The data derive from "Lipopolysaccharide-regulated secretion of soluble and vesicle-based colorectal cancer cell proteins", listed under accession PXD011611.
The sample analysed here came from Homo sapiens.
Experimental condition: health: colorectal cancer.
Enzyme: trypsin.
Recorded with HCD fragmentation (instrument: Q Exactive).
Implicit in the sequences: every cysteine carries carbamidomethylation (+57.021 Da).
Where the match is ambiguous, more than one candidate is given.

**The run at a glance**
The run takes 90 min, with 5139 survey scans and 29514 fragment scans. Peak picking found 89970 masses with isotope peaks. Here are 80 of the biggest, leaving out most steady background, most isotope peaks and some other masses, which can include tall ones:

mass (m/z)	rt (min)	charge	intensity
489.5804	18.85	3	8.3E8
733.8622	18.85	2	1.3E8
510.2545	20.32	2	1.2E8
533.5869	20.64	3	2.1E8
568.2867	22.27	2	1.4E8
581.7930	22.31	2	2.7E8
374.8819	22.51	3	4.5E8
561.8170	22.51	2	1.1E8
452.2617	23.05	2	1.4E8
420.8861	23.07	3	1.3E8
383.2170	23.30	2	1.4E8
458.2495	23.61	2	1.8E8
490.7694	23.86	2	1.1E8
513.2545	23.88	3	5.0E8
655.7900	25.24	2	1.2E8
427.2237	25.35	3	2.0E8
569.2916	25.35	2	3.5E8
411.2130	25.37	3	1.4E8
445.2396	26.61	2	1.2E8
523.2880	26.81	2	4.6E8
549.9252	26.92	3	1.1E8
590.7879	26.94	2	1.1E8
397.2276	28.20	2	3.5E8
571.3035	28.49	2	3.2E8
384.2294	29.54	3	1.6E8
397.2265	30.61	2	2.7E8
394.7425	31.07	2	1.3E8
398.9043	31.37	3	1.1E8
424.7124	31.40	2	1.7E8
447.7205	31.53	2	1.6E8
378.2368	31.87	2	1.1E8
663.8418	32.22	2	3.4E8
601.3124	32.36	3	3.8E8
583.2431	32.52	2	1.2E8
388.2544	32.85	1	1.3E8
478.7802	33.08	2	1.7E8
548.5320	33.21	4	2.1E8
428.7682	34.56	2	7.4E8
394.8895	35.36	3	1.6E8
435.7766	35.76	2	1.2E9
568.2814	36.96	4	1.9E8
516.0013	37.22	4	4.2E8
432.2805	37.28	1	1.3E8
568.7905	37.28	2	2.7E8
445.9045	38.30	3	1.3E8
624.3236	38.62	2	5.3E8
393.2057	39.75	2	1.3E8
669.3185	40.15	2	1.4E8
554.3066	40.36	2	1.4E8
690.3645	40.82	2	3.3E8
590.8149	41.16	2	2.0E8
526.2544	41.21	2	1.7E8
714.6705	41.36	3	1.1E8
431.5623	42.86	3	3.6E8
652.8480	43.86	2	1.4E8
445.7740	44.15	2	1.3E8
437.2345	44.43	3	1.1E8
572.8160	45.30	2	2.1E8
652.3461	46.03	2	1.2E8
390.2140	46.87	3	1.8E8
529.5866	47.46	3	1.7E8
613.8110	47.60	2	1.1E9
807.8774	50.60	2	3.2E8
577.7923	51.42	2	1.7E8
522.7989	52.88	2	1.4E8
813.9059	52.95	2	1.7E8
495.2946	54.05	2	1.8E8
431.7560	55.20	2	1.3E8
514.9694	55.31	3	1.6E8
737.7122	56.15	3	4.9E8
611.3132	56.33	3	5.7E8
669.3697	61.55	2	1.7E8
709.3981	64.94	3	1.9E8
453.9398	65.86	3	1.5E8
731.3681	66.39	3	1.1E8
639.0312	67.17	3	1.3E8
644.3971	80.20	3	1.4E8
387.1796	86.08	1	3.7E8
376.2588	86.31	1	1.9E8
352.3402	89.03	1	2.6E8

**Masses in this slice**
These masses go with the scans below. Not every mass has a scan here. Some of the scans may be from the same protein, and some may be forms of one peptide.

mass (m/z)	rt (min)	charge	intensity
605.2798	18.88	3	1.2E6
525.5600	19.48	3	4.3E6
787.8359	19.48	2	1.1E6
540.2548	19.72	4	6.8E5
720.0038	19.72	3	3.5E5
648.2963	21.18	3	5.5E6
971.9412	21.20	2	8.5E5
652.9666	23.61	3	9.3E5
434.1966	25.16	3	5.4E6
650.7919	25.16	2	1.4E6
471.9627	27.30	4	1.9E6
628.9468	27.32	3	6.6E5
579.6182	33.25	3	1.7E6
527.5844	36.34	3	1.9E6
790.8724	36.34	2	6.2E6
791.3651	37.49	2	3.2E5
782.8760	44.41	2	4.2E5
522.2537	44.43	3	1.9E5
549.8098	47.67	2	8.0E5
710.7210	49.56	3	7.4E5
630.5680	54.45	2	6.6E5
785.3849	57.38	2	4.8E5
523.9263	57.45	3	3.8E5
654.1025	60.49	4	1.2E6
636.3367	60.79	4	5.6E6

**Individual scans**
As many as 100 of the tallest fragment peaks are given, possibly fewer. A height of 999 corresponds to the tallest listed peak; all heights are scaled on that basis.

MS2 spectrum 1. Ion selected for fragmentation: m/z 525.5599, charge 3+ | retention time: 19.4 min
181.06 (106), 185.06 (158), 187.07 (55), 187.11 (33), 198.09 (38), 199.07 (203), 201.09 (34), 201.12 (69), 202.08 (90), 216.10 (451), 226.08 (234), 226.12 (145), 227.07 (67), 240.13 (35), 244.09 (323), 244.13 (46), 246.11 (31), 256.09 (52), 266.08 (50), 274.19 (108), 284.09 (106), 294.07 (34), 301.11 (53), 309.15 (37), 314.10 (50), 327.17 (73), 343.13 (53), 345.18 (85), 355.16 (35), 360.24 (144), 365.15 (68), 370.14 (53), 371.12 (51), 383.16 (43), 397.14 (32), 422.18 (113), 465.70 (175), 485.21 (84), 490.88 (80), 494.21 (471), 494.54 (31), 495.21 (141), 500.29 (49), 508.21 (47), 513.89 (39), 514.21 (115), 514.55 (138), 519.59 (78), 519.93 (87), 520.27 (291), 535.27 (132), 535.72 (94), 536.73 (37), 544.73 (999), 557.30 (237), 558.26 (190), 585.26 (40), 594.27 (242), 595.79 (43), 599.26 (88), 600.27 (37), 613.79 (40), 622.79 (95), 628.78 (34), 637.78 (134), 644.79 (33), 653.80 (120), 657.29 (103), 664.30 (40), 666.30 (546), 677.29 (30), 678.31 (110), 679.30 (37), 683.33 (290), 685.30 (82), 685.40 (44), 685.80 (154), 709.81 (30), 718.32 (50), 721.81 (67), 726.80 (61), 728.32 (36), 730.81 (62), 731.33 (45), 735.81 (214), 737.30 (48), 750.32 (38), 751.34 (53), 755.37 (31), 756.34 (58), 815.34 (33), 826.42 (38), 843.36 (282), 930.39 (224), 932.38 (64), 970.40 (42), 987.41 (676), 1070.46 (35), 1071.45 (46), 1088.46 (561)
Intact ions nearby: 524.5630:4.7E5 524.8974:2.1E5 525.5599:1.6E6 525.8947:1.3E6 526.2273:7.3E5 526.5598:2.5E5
Peak labels: 187.07 -> int. EG, 187.11 -> int. SV, 201.12 -> int. VT, 216.10 -> a(2), 226.08 -> b(2)-H2O, 226.12 -> int. GSV-H2O, 227.07 -> b(2)-NH3, 244.09 -> b(2), 244.13 -> int. GSV, 246.11 -> int. TGS, 284.09 -> b(3)-NH3, 301.11 -> b(3), 345.18 -> int. GSVT, 360.24 -> y(3), 370.14 -> b(4)-H2O, 371.12 -> b(4)-NH3, 422.18 -> y(6)++, 465.70 -> y(7)++, 485.21 -> y(8)-H2O++, 494.21 -> y(8)++, 520.27 -> y(4), 544.73 -> y(9)++, 585.26 -> y(10)-H2O++, 594.27 -> y(10)++, 628.78 -> y(11)-H2O++, 637.78 -> y(11)++, 657.29 -> y(12)-H2O++, 666.30 -> y(12)++, 683.33 -> y(5), 721.81 -> y(13)-H2O++, 730.81 -> y(13)++, 843.36 -> y(6), 930.39 -> y(7), 987.41 -> y(8), 1070.46 -> y(9)-H2O, 1071.45 -> y(9)-H2O isotope, 1088.46 -> y(9)
Ranking:
#1 NEGSVTGSCYCGKR (high)

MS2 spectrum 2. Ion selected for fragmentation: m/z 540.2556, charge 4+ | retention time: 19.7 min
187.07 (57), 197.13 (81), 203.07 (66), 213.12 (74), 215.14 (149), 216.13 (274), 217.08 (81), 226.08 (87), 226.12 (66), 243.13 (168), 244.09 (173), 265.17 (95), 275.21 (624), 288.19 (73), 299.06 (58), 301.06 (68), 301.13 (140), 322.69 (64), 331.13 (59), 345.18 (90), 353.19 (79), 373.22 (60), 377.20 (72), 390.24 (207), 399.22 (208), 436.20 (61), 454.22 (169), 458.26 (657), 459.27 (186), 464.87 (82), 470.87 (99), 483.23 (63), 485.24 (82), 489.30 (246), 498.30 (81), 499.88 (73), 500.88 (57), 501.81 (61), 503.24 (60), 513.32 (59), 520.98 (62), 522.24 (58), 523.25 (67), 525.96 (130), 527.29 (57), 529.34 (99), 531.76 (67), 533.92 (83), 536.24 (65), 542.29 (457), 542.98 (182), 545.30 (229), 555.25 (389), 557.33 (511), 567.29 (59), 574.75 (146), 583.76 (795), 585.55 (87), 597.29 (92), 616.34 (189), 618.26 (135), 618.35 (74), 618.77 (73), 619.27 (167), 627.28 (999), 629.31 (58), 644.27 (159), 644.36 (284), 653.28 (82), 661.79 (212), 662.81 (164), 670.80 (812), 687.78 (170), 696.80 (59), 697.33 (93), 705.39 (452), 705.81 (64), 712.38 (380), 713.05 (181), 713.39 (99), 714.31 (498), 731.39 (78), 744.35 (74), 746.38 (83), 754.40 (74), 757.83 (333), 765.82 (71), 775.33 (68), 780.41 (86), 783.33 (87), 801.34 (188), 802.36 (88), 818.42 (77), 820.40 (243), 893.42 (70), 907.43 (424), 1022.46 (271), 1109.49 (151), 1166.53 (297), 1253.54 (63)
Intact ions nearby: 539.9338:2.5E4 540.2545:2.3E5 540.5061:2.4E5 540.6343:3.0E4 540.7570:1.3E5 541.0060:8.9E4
Peak labels: 203.07 -> int. SD, 215.14 -> int. EL-CO, 216.13 -> b(2), 217.08 -> int. SE, 243.13 -> int. EL, 275.21 -> y(2), 322.69 -> b(6)++, 345.18 -> b(3), 353.19 -> y(6)++, 390.24 -> y(3), 454.22 -> y(8)++, 458.26 -> b(4), 489.30 -> y(4), 529.34 -> a(5), 555.25 -> y(10)++, 557.33 -> b(5), 574.75 -> y(11)-H2O++, 583.76 -> y(11)++, 618.26 -> y(12)-H2O++, 618.35 -> y(5), 618.77 -> y(12)-NH3++, 627.28 -> y(12)++, 644.36 -> b(6), 661.79 -> y(13)-H2O++, 670.80 -> y(13)++, 713.39 -> b(7)-H2O, 714.31 -> y(14)++, 731.39 -> b(7), 757.83 -> y(15)++, 801.34 -> y(16)++, 818.42 -> b(8), 820.40 -> y(7), 907.43 -> y(8), 1022.46 -> y(9), 1109.49 -> y(10), 1166.53 -> y(11), 1253.54 -> y(12)
Ranking:
#1 SKELVSSSSSGSDSDSEVDKK (high)

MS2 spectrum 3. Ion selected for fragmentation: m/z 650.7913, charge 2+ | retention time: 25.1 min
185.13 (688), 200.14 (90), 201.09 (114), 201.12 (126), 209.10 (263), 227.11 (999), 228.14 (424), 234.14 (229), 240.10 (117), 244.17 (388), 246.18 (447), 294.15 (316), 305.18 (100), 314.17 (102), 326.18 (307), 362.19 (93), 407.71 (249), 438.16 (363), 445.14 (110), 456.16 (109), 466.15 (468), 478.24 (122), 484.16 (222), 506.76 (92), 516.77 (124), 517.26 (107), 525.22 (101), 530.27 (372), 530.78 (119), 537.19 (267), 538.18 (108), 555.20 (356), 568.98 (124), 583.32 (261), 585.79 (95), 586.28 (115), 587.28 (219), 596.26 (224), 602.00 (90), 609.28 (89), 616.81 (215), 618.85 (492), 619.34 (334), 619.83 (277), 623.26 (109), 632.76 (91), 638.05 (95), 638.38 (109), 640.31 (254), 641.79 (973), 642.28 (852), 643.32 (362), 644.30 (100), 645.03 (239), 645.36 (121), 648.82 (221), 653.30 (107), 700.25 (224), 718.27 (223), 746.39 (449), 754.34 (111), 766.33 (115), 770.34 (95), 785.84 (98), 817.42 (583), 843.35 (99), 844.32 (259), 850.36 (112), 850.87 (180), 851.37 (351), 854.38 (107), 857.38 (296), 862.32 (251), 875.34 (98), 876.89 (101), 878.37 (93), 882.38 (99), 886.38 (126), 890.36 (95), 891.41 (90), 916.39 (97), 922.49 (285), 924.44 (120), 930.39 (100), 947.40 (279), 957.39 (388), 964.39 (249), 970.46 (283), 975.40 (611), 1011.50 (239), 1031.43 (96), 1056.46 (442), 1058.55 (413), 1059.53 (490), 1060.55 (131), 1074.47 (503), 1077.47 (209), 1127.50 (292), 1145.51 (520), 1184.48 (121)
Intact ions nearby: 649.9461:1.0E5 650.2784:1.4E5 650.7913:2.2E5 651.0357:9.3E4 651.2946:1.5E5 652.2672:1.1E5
Peak labels: 209.10 -> y(2)-H2O, 227.11 -> y(2), 326.18 -> y(3), 456.16 -> a(4), 466.15 -> b(4)-H2O, 484.16 -> b(4), 537.19 -> b(5)-H2O, 555.20 -> b(5), 583.32 -> y(6), 586.28 -> y(11)++, 641.79 -> parent-H2O++, 642.28 -> parent-NH3++, 700.25 -> b(6)-H2O, 718.27 -> b(6), 746.39 -> y(7), 817.42 -> y(8), 844.32 -> b(8)-H2O, 862.32 -> b(8), 947.40 -> a(9), 957.39 -> b(9)-H2O, 975.40 -> b(9), 1011.50 -> y(10), 1056.46 -> b(10)-H2O, 1074.47 -> b(10), 1127.50 -> b(11)-H2O, 1145.51 -> b(11)
Ranking:
#1 ECGHAYSGIVAH (high)

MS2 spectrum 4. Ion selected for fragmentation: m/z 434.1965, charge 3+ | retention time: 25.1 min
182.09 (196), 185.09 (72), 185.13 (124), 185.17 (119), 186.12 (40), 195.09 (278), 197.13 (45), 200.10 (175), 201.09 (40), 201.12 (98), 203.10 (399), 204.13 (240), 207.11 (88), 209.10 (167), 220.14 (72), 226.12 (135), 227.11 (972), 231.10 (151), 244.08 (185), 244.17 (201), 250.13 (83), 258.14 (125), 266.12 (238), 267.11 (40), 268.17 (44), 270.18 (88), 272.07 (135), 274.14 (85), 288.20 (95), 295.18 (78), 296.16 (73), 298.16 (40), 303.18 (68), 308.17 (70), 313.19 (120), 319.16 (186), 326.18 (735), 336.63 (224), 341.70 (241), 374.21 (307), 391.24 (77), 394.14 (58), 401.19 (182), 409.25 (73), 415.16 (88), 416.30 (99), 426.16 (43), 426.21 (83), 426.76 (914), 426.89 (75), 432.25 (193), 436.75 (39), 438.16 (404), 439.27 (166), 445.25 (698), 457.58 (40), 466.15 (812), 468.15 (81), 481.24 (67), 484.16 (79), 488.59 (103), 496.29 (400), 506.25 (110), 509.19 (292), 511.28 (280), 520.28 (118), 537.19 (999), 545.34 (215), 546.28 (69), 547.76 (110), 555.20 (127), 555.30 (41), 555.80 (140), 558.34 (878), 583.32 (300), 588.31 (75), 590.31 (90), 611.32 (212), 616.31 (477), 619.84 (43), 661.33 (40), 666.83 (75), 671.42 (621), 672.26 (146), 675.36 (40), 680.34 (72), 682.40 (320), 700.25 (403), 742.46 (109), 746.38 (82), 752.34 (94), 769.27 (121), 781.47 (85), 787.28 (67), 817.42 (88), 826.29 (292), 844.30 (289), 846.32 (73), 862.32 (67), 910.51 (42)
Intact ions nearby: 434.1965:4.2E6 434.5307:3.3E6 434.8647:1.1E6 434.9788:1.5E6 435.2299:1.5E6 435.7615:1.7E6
The same neutral mass as scan 3, at another charge and at about the same time. The peaks in common include that scan's b(4), b(5), b(8), y(2), y(3), y(6), y(7) and y(8).
Peak labels: 209.10 -> y(2)-H2O, 220.14 -> y(4)++, 227.11 -> y(2), 258.14 -> int. SGI, 266.12 -> int. GHA, 270.18 -> int. GIV, 272.07 -> b(2)-H2O, 308.17 -> y(3)-H2O, 326.18 -> y(3), 394.14 -> b(7)-H2O++, 426.16 -> int. CGHA, 439.27 -> y(4), 466.15 -> b(4)-H2O, 484.16 -> b(4), 496.29 -> y(5), 506.25 -> y(10)++, 537.19 -> b(5)-H2O, 555.20 -> b(5), 583.32 -> y(6), 700.25 -> b(6)-H2O, 746.38 -> y(7), 787.28 -> b(7)-H2O, 817.42 -> y(8), 844.30 -> b(8)-H2O, 862.32 -> b(8)
Ranking:
#1 ECGHAYSGIVAH (high)

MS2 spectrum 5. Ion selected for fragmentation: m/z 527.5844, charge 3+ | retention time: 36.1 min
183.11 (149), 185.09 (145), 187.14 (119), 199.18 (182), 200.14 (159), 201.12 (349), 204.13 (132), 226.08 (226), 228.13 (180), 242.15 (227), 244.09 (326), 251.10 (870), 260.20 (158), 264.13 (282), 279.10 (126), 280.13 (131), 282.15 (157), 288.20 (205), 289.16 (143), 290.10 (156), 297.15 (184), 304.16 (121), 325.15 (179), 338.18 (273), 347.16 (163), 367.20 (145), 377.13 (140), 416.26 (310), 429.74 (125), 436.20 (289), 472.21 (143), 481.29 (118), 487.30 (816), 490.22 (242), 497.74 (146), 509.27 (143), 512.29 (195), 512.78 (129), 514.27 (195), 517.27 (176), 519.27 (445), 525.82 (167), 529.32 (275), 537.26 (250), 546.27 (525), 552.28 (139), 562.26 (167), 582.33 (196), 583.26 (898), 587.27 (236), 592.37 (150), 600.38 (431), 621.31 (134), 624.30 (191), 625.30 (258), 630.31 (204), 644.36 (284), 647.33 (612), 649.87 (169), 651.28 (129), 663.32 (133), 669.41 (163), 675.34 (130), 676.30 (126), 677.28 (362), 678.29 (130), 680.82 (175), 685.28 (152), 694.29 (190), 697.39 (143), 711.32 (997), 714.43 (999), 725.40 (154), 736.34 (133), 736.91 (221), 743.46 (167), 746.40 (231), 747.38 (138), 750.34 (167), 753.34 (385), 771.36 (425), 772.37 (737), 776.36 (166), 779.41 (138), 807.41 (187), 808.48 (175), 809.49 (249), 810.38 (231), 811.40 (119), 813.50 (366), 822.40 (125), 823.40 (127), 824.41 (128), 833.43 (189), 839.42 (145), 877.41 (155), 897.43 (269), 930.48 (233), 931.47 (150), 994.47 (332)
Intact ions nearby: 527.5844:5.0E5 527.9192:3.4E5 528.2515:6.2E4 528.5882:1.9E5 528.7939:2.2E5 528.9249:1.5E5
Peak labels: 183.11 -> b(2)-H2O, 201.12 -> b(2), 264.13 -> int. SPP-H2O, 282.15 -> int. SPP, 289.16 -> y(2), 290.10 -> int. SSD, 377.13 -> int. SSDS, 436.20 -> y(3), 472.21 -> b(5)-H2O, 490.22 -> b(5), 497.74 -> y(8)++, 509.27 -> int. PPSVQ, 514.27 -> y(9)-CH4SO++, 519.27 -> y(4)-CH4SO, 537.26 -> y(9)-H2O++, 546.27 -> y(9)++, 583.26 -> y(4), 587.27 -> b(6), 647.33 -> y(5)-CH4SO, 694.29 -> y(5)-NH3, 711.32 -> y(5), 746.40 -> y(6)-CH4SO, 753.34 -> b(8)-H2O, 771.36 -> b(8), 810.38 -> y(6), 833.43 -> y(7)-CH4SO, 897.43 -> y(7), 930.48 -> y(8)-CH4SO, 994.47 -> y(8)
Ranking:
#1 ISSDSPPSVQFM(ox)NR (high)

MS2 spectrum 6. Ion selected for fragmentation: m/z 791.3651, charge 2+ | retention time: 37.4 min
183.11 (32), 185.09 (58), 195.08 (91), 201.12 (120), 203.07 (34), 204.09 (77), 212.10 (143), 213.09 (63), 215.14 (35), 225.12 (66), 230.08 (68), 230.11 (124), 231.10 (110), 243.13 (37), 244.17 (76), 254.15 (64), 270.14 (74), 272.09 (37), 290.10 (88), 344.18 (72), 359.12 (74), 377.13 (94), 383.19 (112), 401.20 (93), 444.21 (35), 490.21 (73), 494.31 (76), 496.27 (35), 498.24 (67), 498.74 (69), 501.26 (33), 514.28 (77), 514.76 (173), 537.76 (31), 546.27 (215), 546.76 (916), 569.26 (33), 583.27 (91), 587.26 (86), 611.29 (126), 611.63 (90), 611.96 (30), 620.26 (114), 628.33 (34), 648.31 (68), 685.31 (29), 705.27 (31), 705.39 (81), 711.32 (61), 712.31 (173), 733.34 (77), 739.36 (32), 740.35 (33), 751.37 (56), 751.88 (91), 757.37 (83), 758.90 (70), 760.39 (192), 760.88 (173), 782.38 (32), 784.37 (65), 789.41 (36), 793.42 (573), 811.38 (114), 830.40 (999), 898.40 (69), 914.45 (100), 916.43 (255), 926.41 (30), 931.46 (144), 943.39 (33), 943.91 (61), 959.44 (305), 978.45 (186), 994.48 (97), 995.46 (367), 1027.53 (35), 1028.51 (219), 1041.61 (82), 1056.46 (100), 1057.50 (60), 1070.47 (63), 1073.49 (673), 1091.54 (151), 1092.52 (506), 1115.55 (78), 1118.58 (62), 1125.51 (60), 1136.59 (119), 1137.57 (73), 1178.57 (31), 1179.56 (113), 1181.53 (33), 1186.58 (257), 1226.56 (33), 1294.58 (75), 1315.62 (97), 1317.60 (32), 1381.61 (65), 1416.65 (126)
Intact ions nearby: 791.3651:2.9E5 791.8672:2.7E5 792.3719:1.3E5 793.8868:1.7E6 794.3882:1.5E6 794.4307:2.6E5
Compared with scan 5, the neutral mass is about 0.98 Da heavier. Shared peaks include that scan's b(2), b(5), b(6) and y(4). Moved by the same mass, divided by the ion's charge: scan 5's y(5) to 712.31, y(6) to 811.38, y(7) to 898.40, y(8) to 995.46, y(8)++ to 498.24.
Peak labels: 183.11 -> b(2)-H2O, 201.12 -> b(2), 270.14 -> b(3)-H2O, 272.09 -> int. SSD-H2O, 290.10 -> int. SSD, 377.13 -> int. SSDS, 490.21 -> b(5), 498.24 -> y(8)++, 498.74 -> y(8)++ isotope, 514.76 -> y(9)-CH4SO++, 537.76 -> y(9)-H2O++, 546.76 -> y(9)++, 569.26 -> b(6)-H2O, 583.27 -> y(4), 587.26 -> b(6), 648.31 -> y(5)-CH4SO, 712.31 -> y(5), 811.38 -> y(6), 898.40 -> y(7), 931.46 -> y(8)-CH4SO, 978.45 -> y(8)-NH3, 995.46 -> y(8), 1028.51 -> y(9)-CH4SO, 1092.52 -> y(9), 1115.55 -> y(10)-CH4SO, 1179.56 -> y(10), 1294.58 -> y(11), 1317.60 -> y(12)-CH4SO, 1381.61 -> y(12)
Ranking:
#1 ISSDSPPSVQ(deam)FM(ox)NR (high)

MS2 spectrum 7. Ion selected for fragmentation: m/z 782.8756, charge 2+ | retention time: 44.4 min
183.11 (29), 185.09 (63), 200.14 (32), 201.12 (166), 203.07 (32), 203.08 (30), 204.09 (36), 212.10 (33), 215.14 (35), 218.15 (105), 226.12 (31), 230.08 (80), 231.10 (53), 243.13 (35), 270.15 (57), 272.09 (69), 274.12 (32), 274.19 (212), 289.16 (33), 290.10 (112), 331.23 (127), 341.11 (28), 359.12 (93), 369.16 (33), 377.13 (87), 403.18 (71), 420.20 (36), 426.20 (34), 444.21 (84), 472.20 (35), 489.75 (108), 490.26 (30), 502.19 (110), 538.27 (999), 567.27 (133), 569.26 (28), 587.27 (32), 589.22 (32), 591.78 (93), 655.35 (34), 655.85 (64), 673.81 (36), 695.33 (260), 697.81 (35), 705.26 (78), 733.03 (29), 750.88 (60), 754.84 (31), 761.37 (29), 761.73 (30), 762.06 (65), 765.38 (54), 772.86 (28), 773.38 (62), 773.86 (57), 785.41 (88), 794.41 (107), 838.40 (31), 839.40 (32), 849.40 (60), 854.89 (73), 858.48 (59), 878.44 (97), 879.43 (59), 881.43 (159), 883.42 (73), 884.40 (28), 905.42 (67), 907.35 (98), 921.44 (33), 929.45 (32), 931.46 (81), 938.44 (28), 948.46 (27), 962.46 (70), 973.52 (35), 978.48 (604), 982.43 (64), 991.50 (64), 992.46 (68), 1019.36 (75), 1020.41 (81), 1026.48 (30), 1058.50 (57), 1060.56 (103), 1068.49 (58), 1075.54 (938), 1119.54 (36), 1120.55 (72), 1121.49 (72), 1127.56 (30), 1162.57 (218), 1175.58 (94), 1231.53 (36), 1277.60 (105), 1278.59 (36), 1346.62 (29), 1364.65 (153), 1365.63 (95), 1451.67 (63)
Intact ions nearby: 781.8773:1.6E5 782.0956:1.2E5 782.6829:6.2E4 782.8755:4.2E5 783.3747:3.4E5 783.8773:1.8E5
Against scan 5, this peptide measures about 15.99 Da lighter. Shared peaks include scan 5's b(2), b(6) and y(2). Shifted by that mass: that scan's y(3) to 420.20, y(4) to 567.27, y(5) to 695.33, y(7) to 881.43, y(8) to 978.48.
Peak labels: 183.11 -> b(2)-H2O, 185.09 -> int. SP, 201.12 -> b(2), 203.07 -> int. SD, 270.15 -> b(3)-H2O, 272.09 -> int. SSD-H2O, 289.16 -> y(2), 290.10 -> int. SSD, 377.13 -> int. SSDS, 403.18 -> b(4), 420.20 -> y(3), 472.20 -> b(5)-H2O, 489.75 -> y(8)++, 538.27 -> y(9)++, 567.27 -> y(4), 569.26 -> b(6)-H2O, 587.27 -> b(6), 673.81 -> y(12)-H2O++, 695.33 -> y(5), 794.41 -> y(6), 881.43 -> y(7), 978.48 -> y(8), 1058.50 -> y(9)-NH3, 1075.54 -> y(9), 1162.57 -> y(10), 1277.60 -> y(11), 1346.62 -> y(12)-H2O, 1364.65 -> y(12), 1451.67 -> y(13)
Ranking:
#1 ISSDSPPSVQFMNR (high)

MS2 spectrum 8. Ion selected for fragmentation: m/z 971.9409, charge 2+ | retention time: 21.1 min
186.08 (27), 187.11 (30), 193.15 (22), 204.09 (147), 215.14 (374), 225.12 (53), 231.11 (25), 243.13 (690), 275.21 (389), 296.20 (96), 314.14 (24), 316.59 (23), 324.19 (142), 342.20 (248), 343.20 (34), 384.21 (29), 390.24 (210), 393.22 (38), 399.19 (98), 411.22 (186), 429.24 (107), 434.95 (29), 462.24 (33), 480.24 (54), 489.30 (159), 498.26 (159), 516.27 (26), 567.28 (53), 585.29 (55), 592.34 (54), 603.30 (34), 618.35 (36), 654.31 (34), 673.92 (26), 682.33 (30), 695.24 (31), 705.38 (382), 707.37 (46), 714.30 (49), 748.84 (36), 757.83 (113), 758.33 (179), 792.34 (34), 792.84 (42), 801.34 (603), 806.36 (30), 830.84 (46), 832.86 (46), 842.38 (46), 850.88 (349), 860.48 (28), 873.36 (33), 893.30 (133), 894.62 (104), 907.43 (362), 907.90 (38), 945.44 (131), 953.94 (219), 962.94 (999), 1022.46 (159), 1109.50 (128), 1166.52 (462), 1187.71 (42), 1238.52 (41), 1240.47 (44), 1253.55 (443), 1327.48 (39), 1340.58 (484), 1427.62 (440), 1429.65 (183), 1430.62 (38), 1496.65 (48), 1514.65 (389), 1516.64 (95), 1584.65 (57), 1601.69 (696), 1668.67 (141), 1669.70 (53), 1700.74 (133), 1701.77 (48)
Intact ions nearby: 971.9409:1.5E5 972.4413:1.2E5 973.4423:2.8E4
Relative to scan 2, the neutral mass is about 215.13 Da lighter. The peaks in common include that scan's y(8), y(9), y(10), y(11), y(12), y(14)++, y(15)++ and y(16)++. Moved by the same mass: scan 2's b(4) to 243.13 (b(2) here), b(5) to 342.20 (b(3) here), b(6) to 429.24 (b(4) here), b(7) to 516.27 (b(5) here), b(8) to 603.30 (b(6) here).
Peak labels: 187.11 -> int. VS, 215.14 -> a(2), 225.12 -> b(2)-H2O, 243.13 -> b(2), 275.21 -> y(2), 324.19 -> b(3)-H2O, 342.20 -> b(3), 390.24 -> y(3), 411.22 -> b(4)-H2O, 429.24 -> b(4), 489.30 -> y(4), 498.26 -> b(5)-H2O, 516.27 -> b(5), 585.29 -> b(6)-H2O, 603.30 -> b(6), 618.35 -> y(5), 705.38 -> y(6), 714.30 -> y(14)++, 757.83 -> y(15)++, 758.33 -> y(15)++ isotope, 792.34 -> y(16)-H2O++, 792.84 -> y(16)-NH3++, 801.34 -> y(16)++, 850.88 -> y(17)++, 907.43 -> y(8), 962.94 -> parent-H2O++, 1022.46 -> y(9), 1109.50 -> y(10), 1166.52 -> y(11), 1238.52 -> b(13), 1253.55 -> y(12), 1340.58 -> y(13), 1427.62 -> y(14), 1496.65 -> y(15)-H2O, 1514.65 -> y(15), 1584.65 -> y(16)-NH3, 1601.69 -> y(16), 1668.67 -> b(17), 1700.74 -> y(17)
Ranking:
#1 ELVSSSSSGSDSDSEVDKK (high)

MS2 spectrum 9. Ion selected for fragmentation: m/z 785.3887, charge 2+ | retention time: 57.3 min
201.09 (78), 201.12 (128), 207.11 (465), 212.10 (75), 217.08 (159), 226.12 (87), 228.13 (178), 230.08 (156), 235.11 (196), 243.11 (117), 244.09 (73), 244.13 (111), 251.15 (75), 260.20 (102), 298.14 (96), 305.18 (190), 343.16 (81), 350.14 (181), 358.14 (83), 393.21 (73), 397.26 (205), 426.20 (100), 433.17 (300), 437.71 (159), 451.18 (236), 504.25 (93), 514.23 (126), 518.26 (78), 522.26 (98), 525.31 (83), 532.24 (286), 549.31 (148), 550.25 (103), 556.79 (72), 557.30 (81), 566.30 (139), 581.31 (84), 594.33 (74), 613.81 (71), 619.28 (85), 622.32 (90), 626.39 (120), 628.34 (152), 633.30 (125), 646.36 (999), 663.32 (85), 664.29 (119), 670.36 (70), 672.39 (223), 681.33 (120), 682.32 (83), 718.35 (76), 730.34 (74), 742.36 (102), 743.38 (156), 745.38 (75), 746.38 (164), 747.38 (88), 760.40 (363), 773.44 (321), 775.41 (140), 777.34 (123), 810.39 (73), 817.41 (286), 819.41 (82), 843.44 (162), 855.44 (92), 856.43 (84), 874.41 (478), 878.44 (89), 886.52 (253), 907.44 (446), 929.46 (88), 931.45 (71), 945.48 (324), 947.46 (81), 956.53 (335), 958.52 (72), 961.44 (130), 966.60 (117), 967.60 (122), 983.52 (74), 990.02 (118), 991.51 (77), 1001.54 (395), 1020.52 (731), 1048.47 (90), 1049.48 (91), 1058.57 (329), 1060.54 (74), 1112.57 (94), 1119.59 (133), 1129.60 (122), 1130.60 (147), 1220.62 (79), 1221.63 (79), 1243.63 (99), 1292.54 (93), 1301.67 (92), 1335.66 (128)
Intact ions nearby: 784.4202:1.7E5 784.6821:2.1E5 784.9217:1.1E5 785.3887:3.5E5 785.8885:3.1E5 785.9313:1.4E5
Peak labels: 207.11 -> a(2), 235.11 -> b(2), 305.18 -> y(3), 350.14 -> b(3), 433.17 -> b(4)-H2O, 451.18 -> b(4), 522.26 -> a(5), 532.24 -> b(5)-H2O, 549.31 -> y(5), 550.25 -> b(5), 628.34 -> y(6)-H2O, 646.36 -> y(6), 760.40 -> y(7), 843.44 -> y(8)-CH4SO, 907.44 -> y(8), 956.53 -> y(9)-CH4SO, 1020.52 -> y(9), 1119.59 -> y(10), 1220.62 -> y(11), 1221.63 -> y(11) isotope, 1335.66 -> y(12)
Ranking:
#1 SFDTVIM(ox)NPPFGTK (high)

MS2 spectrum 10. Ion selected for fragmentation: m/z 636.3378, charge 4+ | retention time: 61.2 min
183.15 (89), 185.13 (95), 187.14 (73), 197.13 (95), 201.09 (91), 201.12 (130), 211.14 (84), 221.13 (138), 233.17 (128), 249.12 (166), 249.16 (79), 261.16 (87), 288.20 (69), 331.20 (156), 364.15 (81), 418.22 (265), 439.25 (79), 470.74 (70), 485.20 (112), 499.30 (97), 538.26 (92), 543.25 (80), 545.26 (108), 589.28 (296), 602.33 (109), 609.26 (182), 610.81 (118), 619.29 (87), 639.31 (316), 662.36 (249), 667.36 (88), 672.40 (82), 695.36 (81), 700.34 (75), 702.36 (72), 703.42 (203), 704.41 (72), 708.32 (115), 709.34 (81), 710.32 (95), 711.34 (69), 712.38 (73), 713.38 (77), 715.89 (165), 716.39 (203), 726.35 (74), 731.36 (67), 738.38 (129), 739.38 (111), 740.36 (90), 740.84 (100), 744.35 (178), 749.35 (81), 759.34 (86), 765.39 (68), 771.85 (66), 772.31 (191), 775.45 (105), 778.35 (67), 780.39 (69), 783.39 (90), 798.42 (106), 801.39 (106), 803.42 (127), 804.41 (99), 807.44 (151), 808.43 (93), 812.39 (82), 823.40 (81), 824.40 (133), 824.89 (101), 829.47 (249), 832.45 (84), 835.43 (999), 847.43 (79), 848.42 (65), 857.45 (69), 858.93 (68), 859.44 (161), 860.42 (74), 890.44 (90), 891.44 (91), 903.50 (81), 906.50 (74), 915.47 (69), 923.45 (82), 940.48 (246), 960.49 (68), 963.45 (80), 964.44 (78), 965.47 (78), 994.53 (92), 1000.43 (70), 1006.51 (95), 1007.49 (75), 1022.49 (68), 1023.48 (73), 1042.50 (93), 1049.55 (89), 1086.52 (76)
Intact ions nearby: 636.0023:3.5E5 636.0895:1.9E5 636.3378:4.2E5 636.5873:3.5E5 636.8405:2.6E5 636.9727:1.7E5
Peak labels: 499.30 -> b(4), 545.26 -> y(5)-CH4SO, 609.26 -> y(5), 662.36 -> b(5), 708.32 -> y(6)-CH4SO, 772.31 -> y(6), 775.45 -> b(6), 780.39 -> b(19)+++, 829.47 -> b(14)++, 903.50 -> b(7), 1000.43 -> y(8)
Ranking:
#1 RIQTYLQSTKPIIDLYEEM(ox)GK (fairly high)
Probably mixed in: LATQSNEITIPVTFESR (3+, m/z 636.00): 185.13 -> b(2), 538.26 -> y(4), 639.31 -> y(5), 738.38 -> y(6), 744.35 -> b(7), 835.43 -> y(7)

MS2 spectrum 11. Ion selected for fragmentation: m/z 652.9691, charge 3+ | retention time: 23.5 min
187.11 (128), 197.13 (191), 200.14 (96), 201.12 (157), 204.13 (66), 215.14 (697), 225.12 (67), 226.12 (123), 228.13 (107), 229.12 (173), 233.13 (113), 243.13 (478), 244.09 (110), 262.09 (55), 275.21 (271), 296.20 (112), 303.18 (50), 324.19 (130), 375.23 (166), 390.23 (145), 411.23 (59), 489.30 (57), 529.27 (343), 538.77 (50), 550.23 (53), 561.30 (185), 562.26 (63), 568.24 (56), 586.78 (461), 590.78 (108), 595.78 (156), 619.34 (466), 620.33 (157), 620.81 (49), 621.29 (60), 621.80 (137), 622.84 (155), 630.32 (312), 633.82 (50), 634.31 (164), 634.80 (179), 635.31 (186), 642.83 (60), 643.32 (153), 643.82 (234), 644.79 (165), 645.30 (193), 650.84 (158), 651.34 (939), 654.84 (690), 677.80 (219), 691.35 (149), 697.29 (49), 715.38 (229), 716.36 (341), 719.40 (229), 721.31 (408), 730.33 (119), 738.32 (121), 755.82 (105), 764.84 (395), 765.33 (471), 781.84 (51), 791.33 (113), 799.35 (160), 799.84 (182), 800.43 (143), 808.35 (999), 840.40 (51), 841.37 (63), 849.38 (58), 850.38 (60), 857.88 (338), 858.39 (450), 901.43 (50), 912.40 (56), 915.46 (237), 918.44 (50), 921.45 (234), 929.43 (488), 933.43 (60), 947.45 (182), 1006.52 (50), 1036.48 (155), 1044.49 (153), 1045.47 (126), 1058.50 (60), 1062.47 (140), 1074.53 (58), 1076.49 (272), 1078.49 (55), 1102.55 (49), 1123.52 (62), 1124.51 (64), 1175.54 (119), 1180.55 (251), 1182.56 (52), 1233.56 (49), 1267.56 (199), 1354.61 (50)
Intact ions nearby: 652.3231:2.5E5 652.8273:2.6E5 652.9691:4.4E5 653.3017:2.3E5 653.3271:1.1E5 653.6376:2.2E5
Compared with scan 8, the neutral mass is about 14.02 Da heavier. Recurring here: scan 8's b(2), y(2), y(3) and y(4). Moved by the same mass: that scan's y(6) to 719.40, y(8) to 921.45, y(9) to 1036.48, y(10) to 1123.52, y(11) to 1180.55.
Peak labels: 187.11 -> y(3)-NH3++, 215.14 -> a(2), 225.12 -> b(2)-H2O, 243.13 -> b(2), 275.21 -> y(2), 324.19 -> b(3)-H2O, 390.23 -> y(3), 411.23 -> b(4)-H2O, 489.30 -> y(4), 562.26 -> y(10)++, 590.78 -> y(11)++, 677.80 -> y(13)++, 719.40 -> y(6), 721.31 -> y(14)++, 755.82 -> y(15)-H2O++, 764.84 -> y(15)++, 765.33 -> y(15)++ isotope, 799.35 -> y(16)-H2O++, 799.84 -> y(16)-NH3++, 808.35 -> y(16)++, 849.38 -> y(17)-NH3++, 857.88 -> y(17)++, 858.39 -> y(17)++ isotope, 921.45 -> y(8), 1036.48 -> y(9), 1123.52 -> y(10), 1124.51 -> y(10) isotope, 1180.55 -> y(11), 1267.56 -> y(12), 1354.61 -> y(13)
Ranking:
#1 ELVSSSSSGSDSDSE(me)VDKK (fairly high)

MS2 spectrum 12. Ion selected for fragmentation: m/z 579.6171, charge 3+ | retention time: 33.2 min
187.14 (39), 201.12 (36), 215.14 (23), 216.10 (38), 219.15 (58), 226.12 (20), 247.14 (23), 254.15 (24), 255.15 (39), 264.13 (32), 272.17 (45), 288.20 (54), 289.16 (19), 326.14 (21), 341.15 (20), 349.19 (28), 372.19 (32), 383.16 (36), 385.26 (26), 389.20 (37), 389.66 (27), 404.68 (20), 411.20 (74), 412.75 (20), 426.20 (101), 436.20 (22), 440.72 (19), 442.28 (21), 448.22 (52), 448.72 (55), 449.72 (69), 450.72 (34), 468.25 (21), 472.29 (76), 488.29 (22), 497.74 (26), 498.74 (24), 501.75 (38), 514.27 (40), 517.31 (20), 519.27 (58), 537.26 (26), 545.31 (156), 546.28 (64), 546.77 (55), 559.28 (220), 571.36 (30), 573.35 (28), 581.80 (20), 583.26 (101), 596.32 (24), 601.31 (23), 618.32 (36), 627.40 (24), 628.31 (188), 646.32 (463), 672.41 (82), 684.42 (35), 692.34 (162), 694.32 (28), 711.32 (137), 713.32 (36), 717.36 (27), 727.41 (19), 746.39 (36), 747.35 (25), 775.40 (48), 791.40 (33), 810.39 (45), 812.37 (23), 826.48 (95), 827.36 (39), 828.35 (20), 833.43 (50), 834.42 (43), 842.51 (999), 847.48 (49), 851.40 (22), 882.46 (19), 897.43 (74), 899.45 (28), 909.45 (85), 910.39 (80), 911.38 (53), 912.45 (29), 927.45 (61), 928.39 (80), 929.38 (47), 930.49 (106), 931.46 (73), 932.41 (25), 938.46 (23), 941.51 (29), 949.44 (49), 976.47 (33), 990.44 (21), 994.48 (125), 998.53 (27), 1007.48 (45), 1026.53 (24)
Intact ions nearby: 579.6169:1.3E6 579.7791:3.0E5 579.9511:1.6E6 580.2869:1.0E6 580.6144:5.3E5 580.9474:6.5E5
Relative to scan 5, the neutral mass is about 156.10 Da heavier. The peaks in common include that scan's y(2), y(3), y(4), y(5), y(6), y(7), y(8) and y(8)++. Shifted by that mass: scan 5's b(5) to 646.32 (b(6) here), b(8) to 927.45 (b(9) here).
Peak labels: 289.16 -> y(2), 372.19 -> b(7)++, 436.20 -> y(3), 497.74 -> y(8)++, 519.27 -> y(4)-CH4SO, 537.26 -> y(9)-H2O++, 559.28 -> b(5), 583.26 -> y(4), 618.32 -> a(6), 628.31 -> b(6)-H2O, 646.32 -> b(6), 711.32 -> y(5), 746.39 -> y(6)-CH4SO, 810.39 -> y(6), 833.43 -> y(7)-CH4SO, 897.43 -> y(7), 909.45 -> b(9)-H2O, 927.45 -> b(9), 930.49 -> y(8)-CH4SO, 976.47 -> y(8)-H2O, 994.48 -> y(8), 998.53 -> a(10), 1026.53 -> b(10)
Ranking:
#1 RISSDSPPSVQFM(ox)NR (high)

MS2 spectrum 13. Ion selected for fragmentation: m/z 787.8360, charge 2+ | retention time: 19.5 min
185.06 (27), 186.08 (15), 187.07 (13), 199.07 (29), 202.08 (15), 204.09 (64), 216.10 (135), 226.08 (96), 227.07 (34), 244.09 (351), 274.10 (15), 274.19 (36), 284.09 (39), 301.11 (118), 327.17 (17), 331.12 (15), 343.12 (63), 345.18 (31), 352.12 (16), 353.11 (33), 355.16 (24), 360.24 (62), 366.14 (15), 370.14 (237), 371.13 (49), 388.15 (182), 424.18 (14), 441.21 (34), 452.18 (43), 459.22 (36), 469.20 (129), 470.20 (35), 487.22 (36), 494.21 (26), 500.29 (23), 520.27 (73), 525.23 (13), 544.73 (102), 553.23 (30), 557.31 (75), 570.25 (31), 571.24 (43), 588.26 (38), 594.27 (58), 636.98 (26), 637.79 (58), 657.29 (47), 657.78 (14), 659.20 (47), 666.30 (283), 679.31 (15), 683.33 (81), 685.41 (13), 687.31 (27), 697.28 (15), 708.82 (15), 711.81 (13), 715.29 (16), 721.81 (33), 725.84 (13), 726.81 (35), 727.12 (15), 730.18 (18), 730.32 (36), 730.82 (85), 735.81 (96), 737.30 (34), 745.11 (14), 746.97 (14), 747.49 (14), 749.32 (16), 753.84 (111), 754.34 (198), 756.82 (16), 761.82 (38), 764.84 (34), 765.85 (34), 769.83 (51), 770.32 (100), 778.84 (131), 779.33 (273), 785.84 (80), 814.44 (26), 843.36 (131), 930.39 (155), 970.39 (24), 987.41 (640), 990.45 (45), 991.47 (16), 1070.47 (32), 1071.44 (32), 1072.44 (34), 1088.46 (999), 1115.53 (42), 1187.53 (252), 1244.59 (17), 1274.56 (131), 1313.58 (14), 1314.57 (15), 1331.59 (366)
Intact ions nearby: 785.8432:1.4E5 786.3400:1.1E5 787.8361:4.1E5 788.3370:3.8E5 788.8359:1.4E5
The same neutral mass as scan 1, in a different charge state and at about the same time. Shared peaks include that scan's y(8), y(8)++, y(9), y(9)++, y(10)++, y(11)++, y(12)++ and y(13)++.
Peak labels: 187.07 -> int. EG, 216.10 -> a(2), 226.08 -> b(2)-H2O, 227.07 -> b(2)-NH3, 244.09 -> b(2), 274.10 -> int. EGS, 284.09 -> b(3)-NH3, 301.11 -> b(3), 345.18 -> int. GSVT, 360.24 -> y(3), 370.14 -> b(4)-H2O, 388.15 -> b(4), 459.22 -> a(5), 469.20 -> b(5)-H2O, 487.22 -> b(5), 494.21 -> y(8)++, 520.27 -> y(4), 544.73 -> y(9)++, 570.25 -> b(6)-H2O, 571.24 -> b(6)-NH3, 588.26 -> b(6), 594.27 -> y(10)++, 637.79 -> y(11)++, 657.29 -> y(12)-H2O++, 657.78 -> y(12)-NH3++, 666.30 -> y(12)++, 683.33 -> y(5), 715.29 -> b(8)-NH3, 721.81 -> y(13)-H2O++, 730.82 -> y(13)++, 778.84 -> parent-H2O++, 779.33 -> parent-NH3++, 843.36 -> y(6), 930.39 -> y(7), 970.39 -> y(8)-NH3, 987.41 -> y(8), 1071.44 -> y(9)-NH3, 1072.44 -> y(9)-NH3 isotope, 1088.46 -> y(9), 1187.53 -> y(10), 1274.56 -> y(11), 1313.58 -> y(12)-H2O, 1314.57 -> y(12)-NH3, 1331.59 -> y(12)
Ranking:
#1 NEGSVTGSCYCGKR (high)

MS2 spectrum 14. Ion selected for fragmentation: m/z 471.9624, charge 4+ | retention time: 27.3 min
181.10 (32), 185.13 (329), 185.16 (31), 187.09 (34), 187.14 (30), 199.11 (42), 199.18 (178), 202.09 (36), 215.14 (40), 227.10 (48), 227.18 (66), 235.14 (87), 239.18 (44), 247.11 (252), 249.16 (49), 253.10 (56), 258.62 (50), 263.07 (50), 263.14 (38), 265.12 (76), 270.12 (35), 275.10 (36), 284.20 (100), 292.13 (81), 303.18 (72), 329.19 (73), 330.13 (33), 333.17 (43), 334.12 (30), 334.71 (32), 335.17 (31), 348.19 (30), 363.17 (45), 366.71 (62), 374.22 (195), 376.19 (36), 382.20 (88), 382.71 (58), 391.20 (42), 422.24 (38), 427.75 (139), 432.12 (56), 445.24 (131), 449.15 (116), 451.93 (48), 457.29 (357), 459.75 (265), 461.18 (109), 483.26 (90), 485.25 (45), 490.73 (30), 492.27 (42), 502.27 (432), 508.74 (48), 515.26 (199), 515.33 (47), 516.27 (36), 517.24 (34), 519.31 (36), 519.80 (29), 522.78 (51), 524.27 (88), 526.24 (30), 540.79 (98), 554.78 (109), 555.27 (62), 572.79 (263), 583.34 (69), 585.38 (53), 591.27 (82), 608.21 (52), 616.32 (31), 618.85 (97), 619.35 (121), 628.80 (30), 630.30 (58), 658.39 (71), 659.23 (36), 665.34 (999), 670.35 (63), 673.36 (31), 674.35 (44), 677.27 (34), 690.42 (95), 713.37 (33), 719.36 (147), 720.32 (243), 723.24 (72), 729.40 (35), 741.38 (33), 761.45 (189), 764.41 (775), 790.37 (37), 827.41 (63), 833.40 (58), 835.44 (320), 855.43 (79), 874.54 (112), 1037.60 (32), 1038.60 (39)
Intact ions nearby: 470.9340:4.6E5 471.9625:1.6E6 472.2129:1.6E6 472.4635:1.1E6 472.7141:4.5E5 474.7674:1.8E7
Peak labels: 265.12 -> a(2), 275.10 -> b(2)-H2O, 334.71 -> y(6)-CH4SO++, 366.71 -> y(6)++, 382.20 -> y(10)+++, 427.75 -> y(8)-CH4SO++, 457.29 -> y(4), 459.75 -> y(8)++, 461.18 -> b(3)-H2O, 492.27 -> y(9)-CH4SO++, 515.26 -> y(9)-H2O++, 524.27 -> y(9)++, 540.79 -> y(10)-CH4SO++, 572.79 -> y(10)++, 585.38 -> y(5), 608.21 -> b(4)-H2O, 630.30 -> y(11)++, 723.24 -> b(5)-H2O
Ranking:
#1 EYWM(ox)DPEGEM(ox)KPGRK (high)

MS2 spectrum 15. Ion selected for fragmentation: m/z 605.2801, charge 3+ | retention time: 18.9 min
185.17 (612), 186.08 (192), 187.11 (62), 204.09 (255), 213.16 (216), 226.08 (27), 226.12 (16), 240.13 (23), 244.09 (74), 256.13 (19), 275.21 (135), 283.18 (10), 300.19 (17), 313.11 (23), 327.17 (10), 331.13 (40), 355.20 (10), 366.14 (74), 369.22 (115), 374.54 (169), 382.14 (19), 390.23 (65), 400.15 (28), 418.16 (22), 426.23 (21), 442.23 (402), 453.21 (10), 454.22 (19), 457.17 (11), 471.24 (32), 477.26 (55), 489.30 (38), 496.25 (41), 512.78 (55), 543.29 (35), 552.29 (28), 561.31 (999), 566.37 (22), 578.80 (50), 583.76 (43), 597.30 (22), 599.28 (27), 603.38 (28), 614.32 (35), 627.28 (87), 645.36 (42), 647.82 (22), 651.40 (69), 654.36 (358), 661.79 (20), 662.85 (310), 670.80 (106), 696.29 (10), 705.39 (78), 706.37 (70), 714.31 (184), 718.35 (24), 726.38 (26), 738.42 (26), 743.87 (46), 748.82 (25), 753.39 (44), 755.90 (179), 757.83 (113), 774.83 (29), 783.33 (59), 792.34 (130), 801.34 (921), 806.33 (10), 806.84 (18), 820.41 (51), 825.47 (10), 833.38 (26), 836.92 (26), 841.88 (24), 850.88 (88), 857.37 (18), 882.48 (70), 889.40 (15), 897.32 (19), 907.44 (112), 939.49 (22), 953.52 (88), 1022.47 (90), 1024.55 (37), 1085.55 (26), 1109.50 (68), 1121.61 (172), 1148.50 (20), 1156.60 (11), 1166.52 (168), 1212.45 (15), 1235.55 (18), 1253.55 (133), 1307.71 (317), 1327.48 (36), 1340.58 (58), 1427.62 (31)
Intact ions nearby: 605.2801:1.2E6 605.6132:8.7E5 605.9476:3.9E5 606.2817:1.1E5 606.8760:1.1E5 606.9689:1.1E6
Relative to scan 8, the neutral mass is about 129.05 Da lighter. Shared peaks include scan 8's y(11), y(12), y(13), y(14), y(14)++, y(15)++, y(16)++ and y(17)++. Moved by the same mass: that scan's b(3) to 213.16 (b(2) here), b(4) to 300.19 (b(3) here).
Peak labels: 185.17 -> a(2), 187.11 -> y(3)-NH3++, 213.16 -> b(2), 275.21 -> y(2), 300.19 -> b(3), 390.23 -> y(3), 454.22 -> y(8)++, 489.30 -> y(4), 583.76 -> y(11)++, 599.28 -> parent-H2O+++, 627.28 -> y(12)++, 661.79 -> y(13)-H2O++, 670.80 -> y(13)++, 714.31 -> y(14)++, 748.82 -> y(15)-H2O++, 757.83 -> y(15)++, 792.34 -> y(16)-H2O++, 801.34 -> y(16)++, 820.41 -> y(7), 841.88 -> y(17)-H2O++, 850.88 -> y(17)++, 907.44 -> y(8), 1022.47 -> y(9), 1109.50 -> y(10), 1166.52 -> y(11), 1253.55 -> y(12), 1340.58 -> y(13), 1427.62 -> y(14)
Ranking:
#1 LVSSSSSGSDSDSEVDKK (high)

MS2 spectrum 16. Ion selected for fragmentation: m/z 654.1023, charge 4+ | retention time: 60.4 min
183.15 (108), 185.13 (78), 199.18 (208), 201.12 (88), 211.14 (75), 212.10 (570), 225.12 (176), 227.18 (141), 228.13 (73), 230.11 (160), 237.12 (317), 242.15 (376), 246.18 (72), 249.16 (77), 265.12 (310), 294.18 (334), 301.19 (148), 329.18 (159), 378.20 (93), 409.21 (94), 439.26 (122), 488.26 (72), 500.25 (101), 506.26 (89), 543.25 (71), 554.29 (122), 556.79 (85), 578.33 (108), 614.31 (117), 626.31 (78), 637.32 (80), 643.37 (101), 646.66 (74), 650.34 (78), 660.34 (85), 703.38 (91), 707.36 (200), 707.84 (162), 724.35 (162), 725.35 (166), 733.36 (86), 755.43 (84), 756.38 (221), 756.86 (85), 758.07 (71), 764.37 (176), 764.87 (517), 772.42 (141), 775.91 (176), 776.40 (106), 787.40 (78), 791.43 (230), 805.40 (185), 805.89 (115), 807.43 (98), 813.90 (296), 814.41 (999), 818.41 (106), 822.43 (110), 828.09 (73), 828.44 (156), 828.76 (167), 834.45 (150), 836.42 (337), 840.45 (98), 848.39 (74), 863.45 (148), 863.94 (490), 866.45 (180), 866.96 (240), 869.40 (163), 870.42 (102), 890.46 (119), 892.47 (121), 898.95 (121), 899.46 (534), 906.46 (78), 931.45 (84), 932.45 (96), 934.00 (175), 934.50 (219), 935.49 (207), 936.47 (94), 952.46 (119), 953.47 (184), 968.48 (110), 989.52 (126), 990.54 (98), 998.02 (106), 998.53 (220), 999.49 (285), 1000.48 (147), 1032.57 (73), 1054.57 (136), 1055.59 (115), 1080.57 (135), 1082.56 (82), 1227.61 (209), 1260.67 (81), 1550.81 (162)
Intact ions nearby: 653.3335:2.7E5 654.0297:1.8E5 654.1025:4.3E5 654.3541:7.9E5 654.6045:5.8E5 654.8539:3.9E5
Peak labels: 225.12 -> b(2)-NH3, 242.15 -> b(2), 246.18 -> y(2), 329.18 -> int. LQS, 378.20 -> int. TYL, 488.26 -> b(4)-H2O, 500.25 -> y(8)++, 506.26 -> b(4), 556.79 -> y(9)++, 578.33 -> y(5), 643.37 -> y(6)-CH4SO, 703.38 -> y(18)+++, 772.42 -> y(7)-CH4SO, 775.91 -> y(13)++, 791.43 -> y(20)+++, 818.41 -> y(7)-H2O, 836.42 -> y(7), 934.00 -> y(16)++, 934.50 -> y(16)++ isotope, 935.49 -> b(8), 989.52 -> y(17)-NH3++, 998.02 -> y(17)++, 998.53 -> y(17)++ isotope, 999.49 -> y(8), 1054.57 -> y(18)++, 1227.61 -> y(10), 1550.81 -> y(13)
Ranking:
#1 IQTYLQSTKPIIDLYEEM(ox)GKVK (high)

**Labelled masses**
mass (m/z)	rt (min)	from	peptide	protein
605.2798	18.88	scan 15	LVSSSSSGSDSDSEVDKK	SUB1
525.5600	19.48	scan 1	NEGSVTGSCYCGKR	CXCL16
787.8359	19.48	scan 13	NEGSVTGSCYCGKR	CXCL16
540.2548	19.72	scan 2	SKELVSSSSSGSDSDSEVDKK	SUB1
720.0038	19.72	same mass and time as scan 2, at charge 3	SKELVSSSSSGSDSDSEVDKK	SUB1
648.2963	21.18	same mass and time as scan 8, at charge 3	ELVSSSSSGSDSDSEVDKK	SUB1
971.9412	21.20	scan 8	ELVSSSSSGSDSDSEVDKK	SUB1
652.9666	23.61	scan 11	ELVSSSSSGSDSDSE(me)VDKK	SUB1
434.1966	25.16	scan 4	ECGHAYSGIVAH	CXCL16
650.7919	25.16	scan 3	ECGHAYSGIVAH	CXCL16
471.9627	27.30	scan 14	EYWM(ox)DPEGEM(ox)KPGRK	SUB1
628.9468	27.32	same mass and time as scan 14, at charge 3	EYWM(ox)DPEGEM(ox)KPGRK	SUB1
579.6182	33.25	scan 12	RISSDSPPSVQFM(ox)NR	CXCL16
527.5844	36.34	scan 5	ISSDSPPSVQFM(ox)NR	CXCL16
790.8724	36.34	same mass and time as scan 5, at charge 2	ISSDSPPSVQFM(ox)NR	CXCL16
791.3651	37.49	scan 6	ISSDSPPSVQ(deam)FM(ox)NR	CXCL16
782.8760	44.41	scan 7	ISSDSPPSVQFMNR	CXCL16
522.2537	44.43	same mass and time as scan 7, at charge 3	ISSDSPPSVQFMNR	CXCL16
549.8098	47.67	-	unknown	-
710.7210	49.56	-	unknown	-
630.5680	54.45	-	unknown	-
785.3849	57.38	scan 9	SFDTVIM(ox)NPPFGTK	METTL5
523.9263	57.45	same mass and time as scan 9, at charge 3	SFDTVIM(ox)NPPFGTK	METTL5
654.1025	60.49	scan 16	IQTYLQSTKPIIDLYEEM(ox)GKVK	CMPK1
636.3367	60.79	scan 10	RIQTYLQSTKPIIDLYEEM(ox)GK	CMPK1

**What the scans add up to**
- Scans 1, 3, 4, 5, 6, 7, 12 and 13: 4 peptides of C-X-C motif chemokine 16 (CXCL16, Q9H2A7). These scans cover residues 30-57 and 101-112 of its 254 residues.
- Scans 2, 8, 11, 14 and 15: 4 peptides of Activated RNA polymerase II transcriptional coactivator p15 (SUB1, P53999). These scans cover residues 4-24 and 87-101 of its 127 residues.
- Scans 10 and 16: 2 peptides of UMP-CMP kinase (CMPK1, P30085). These scans cover residues 151-173 of its 196 residues.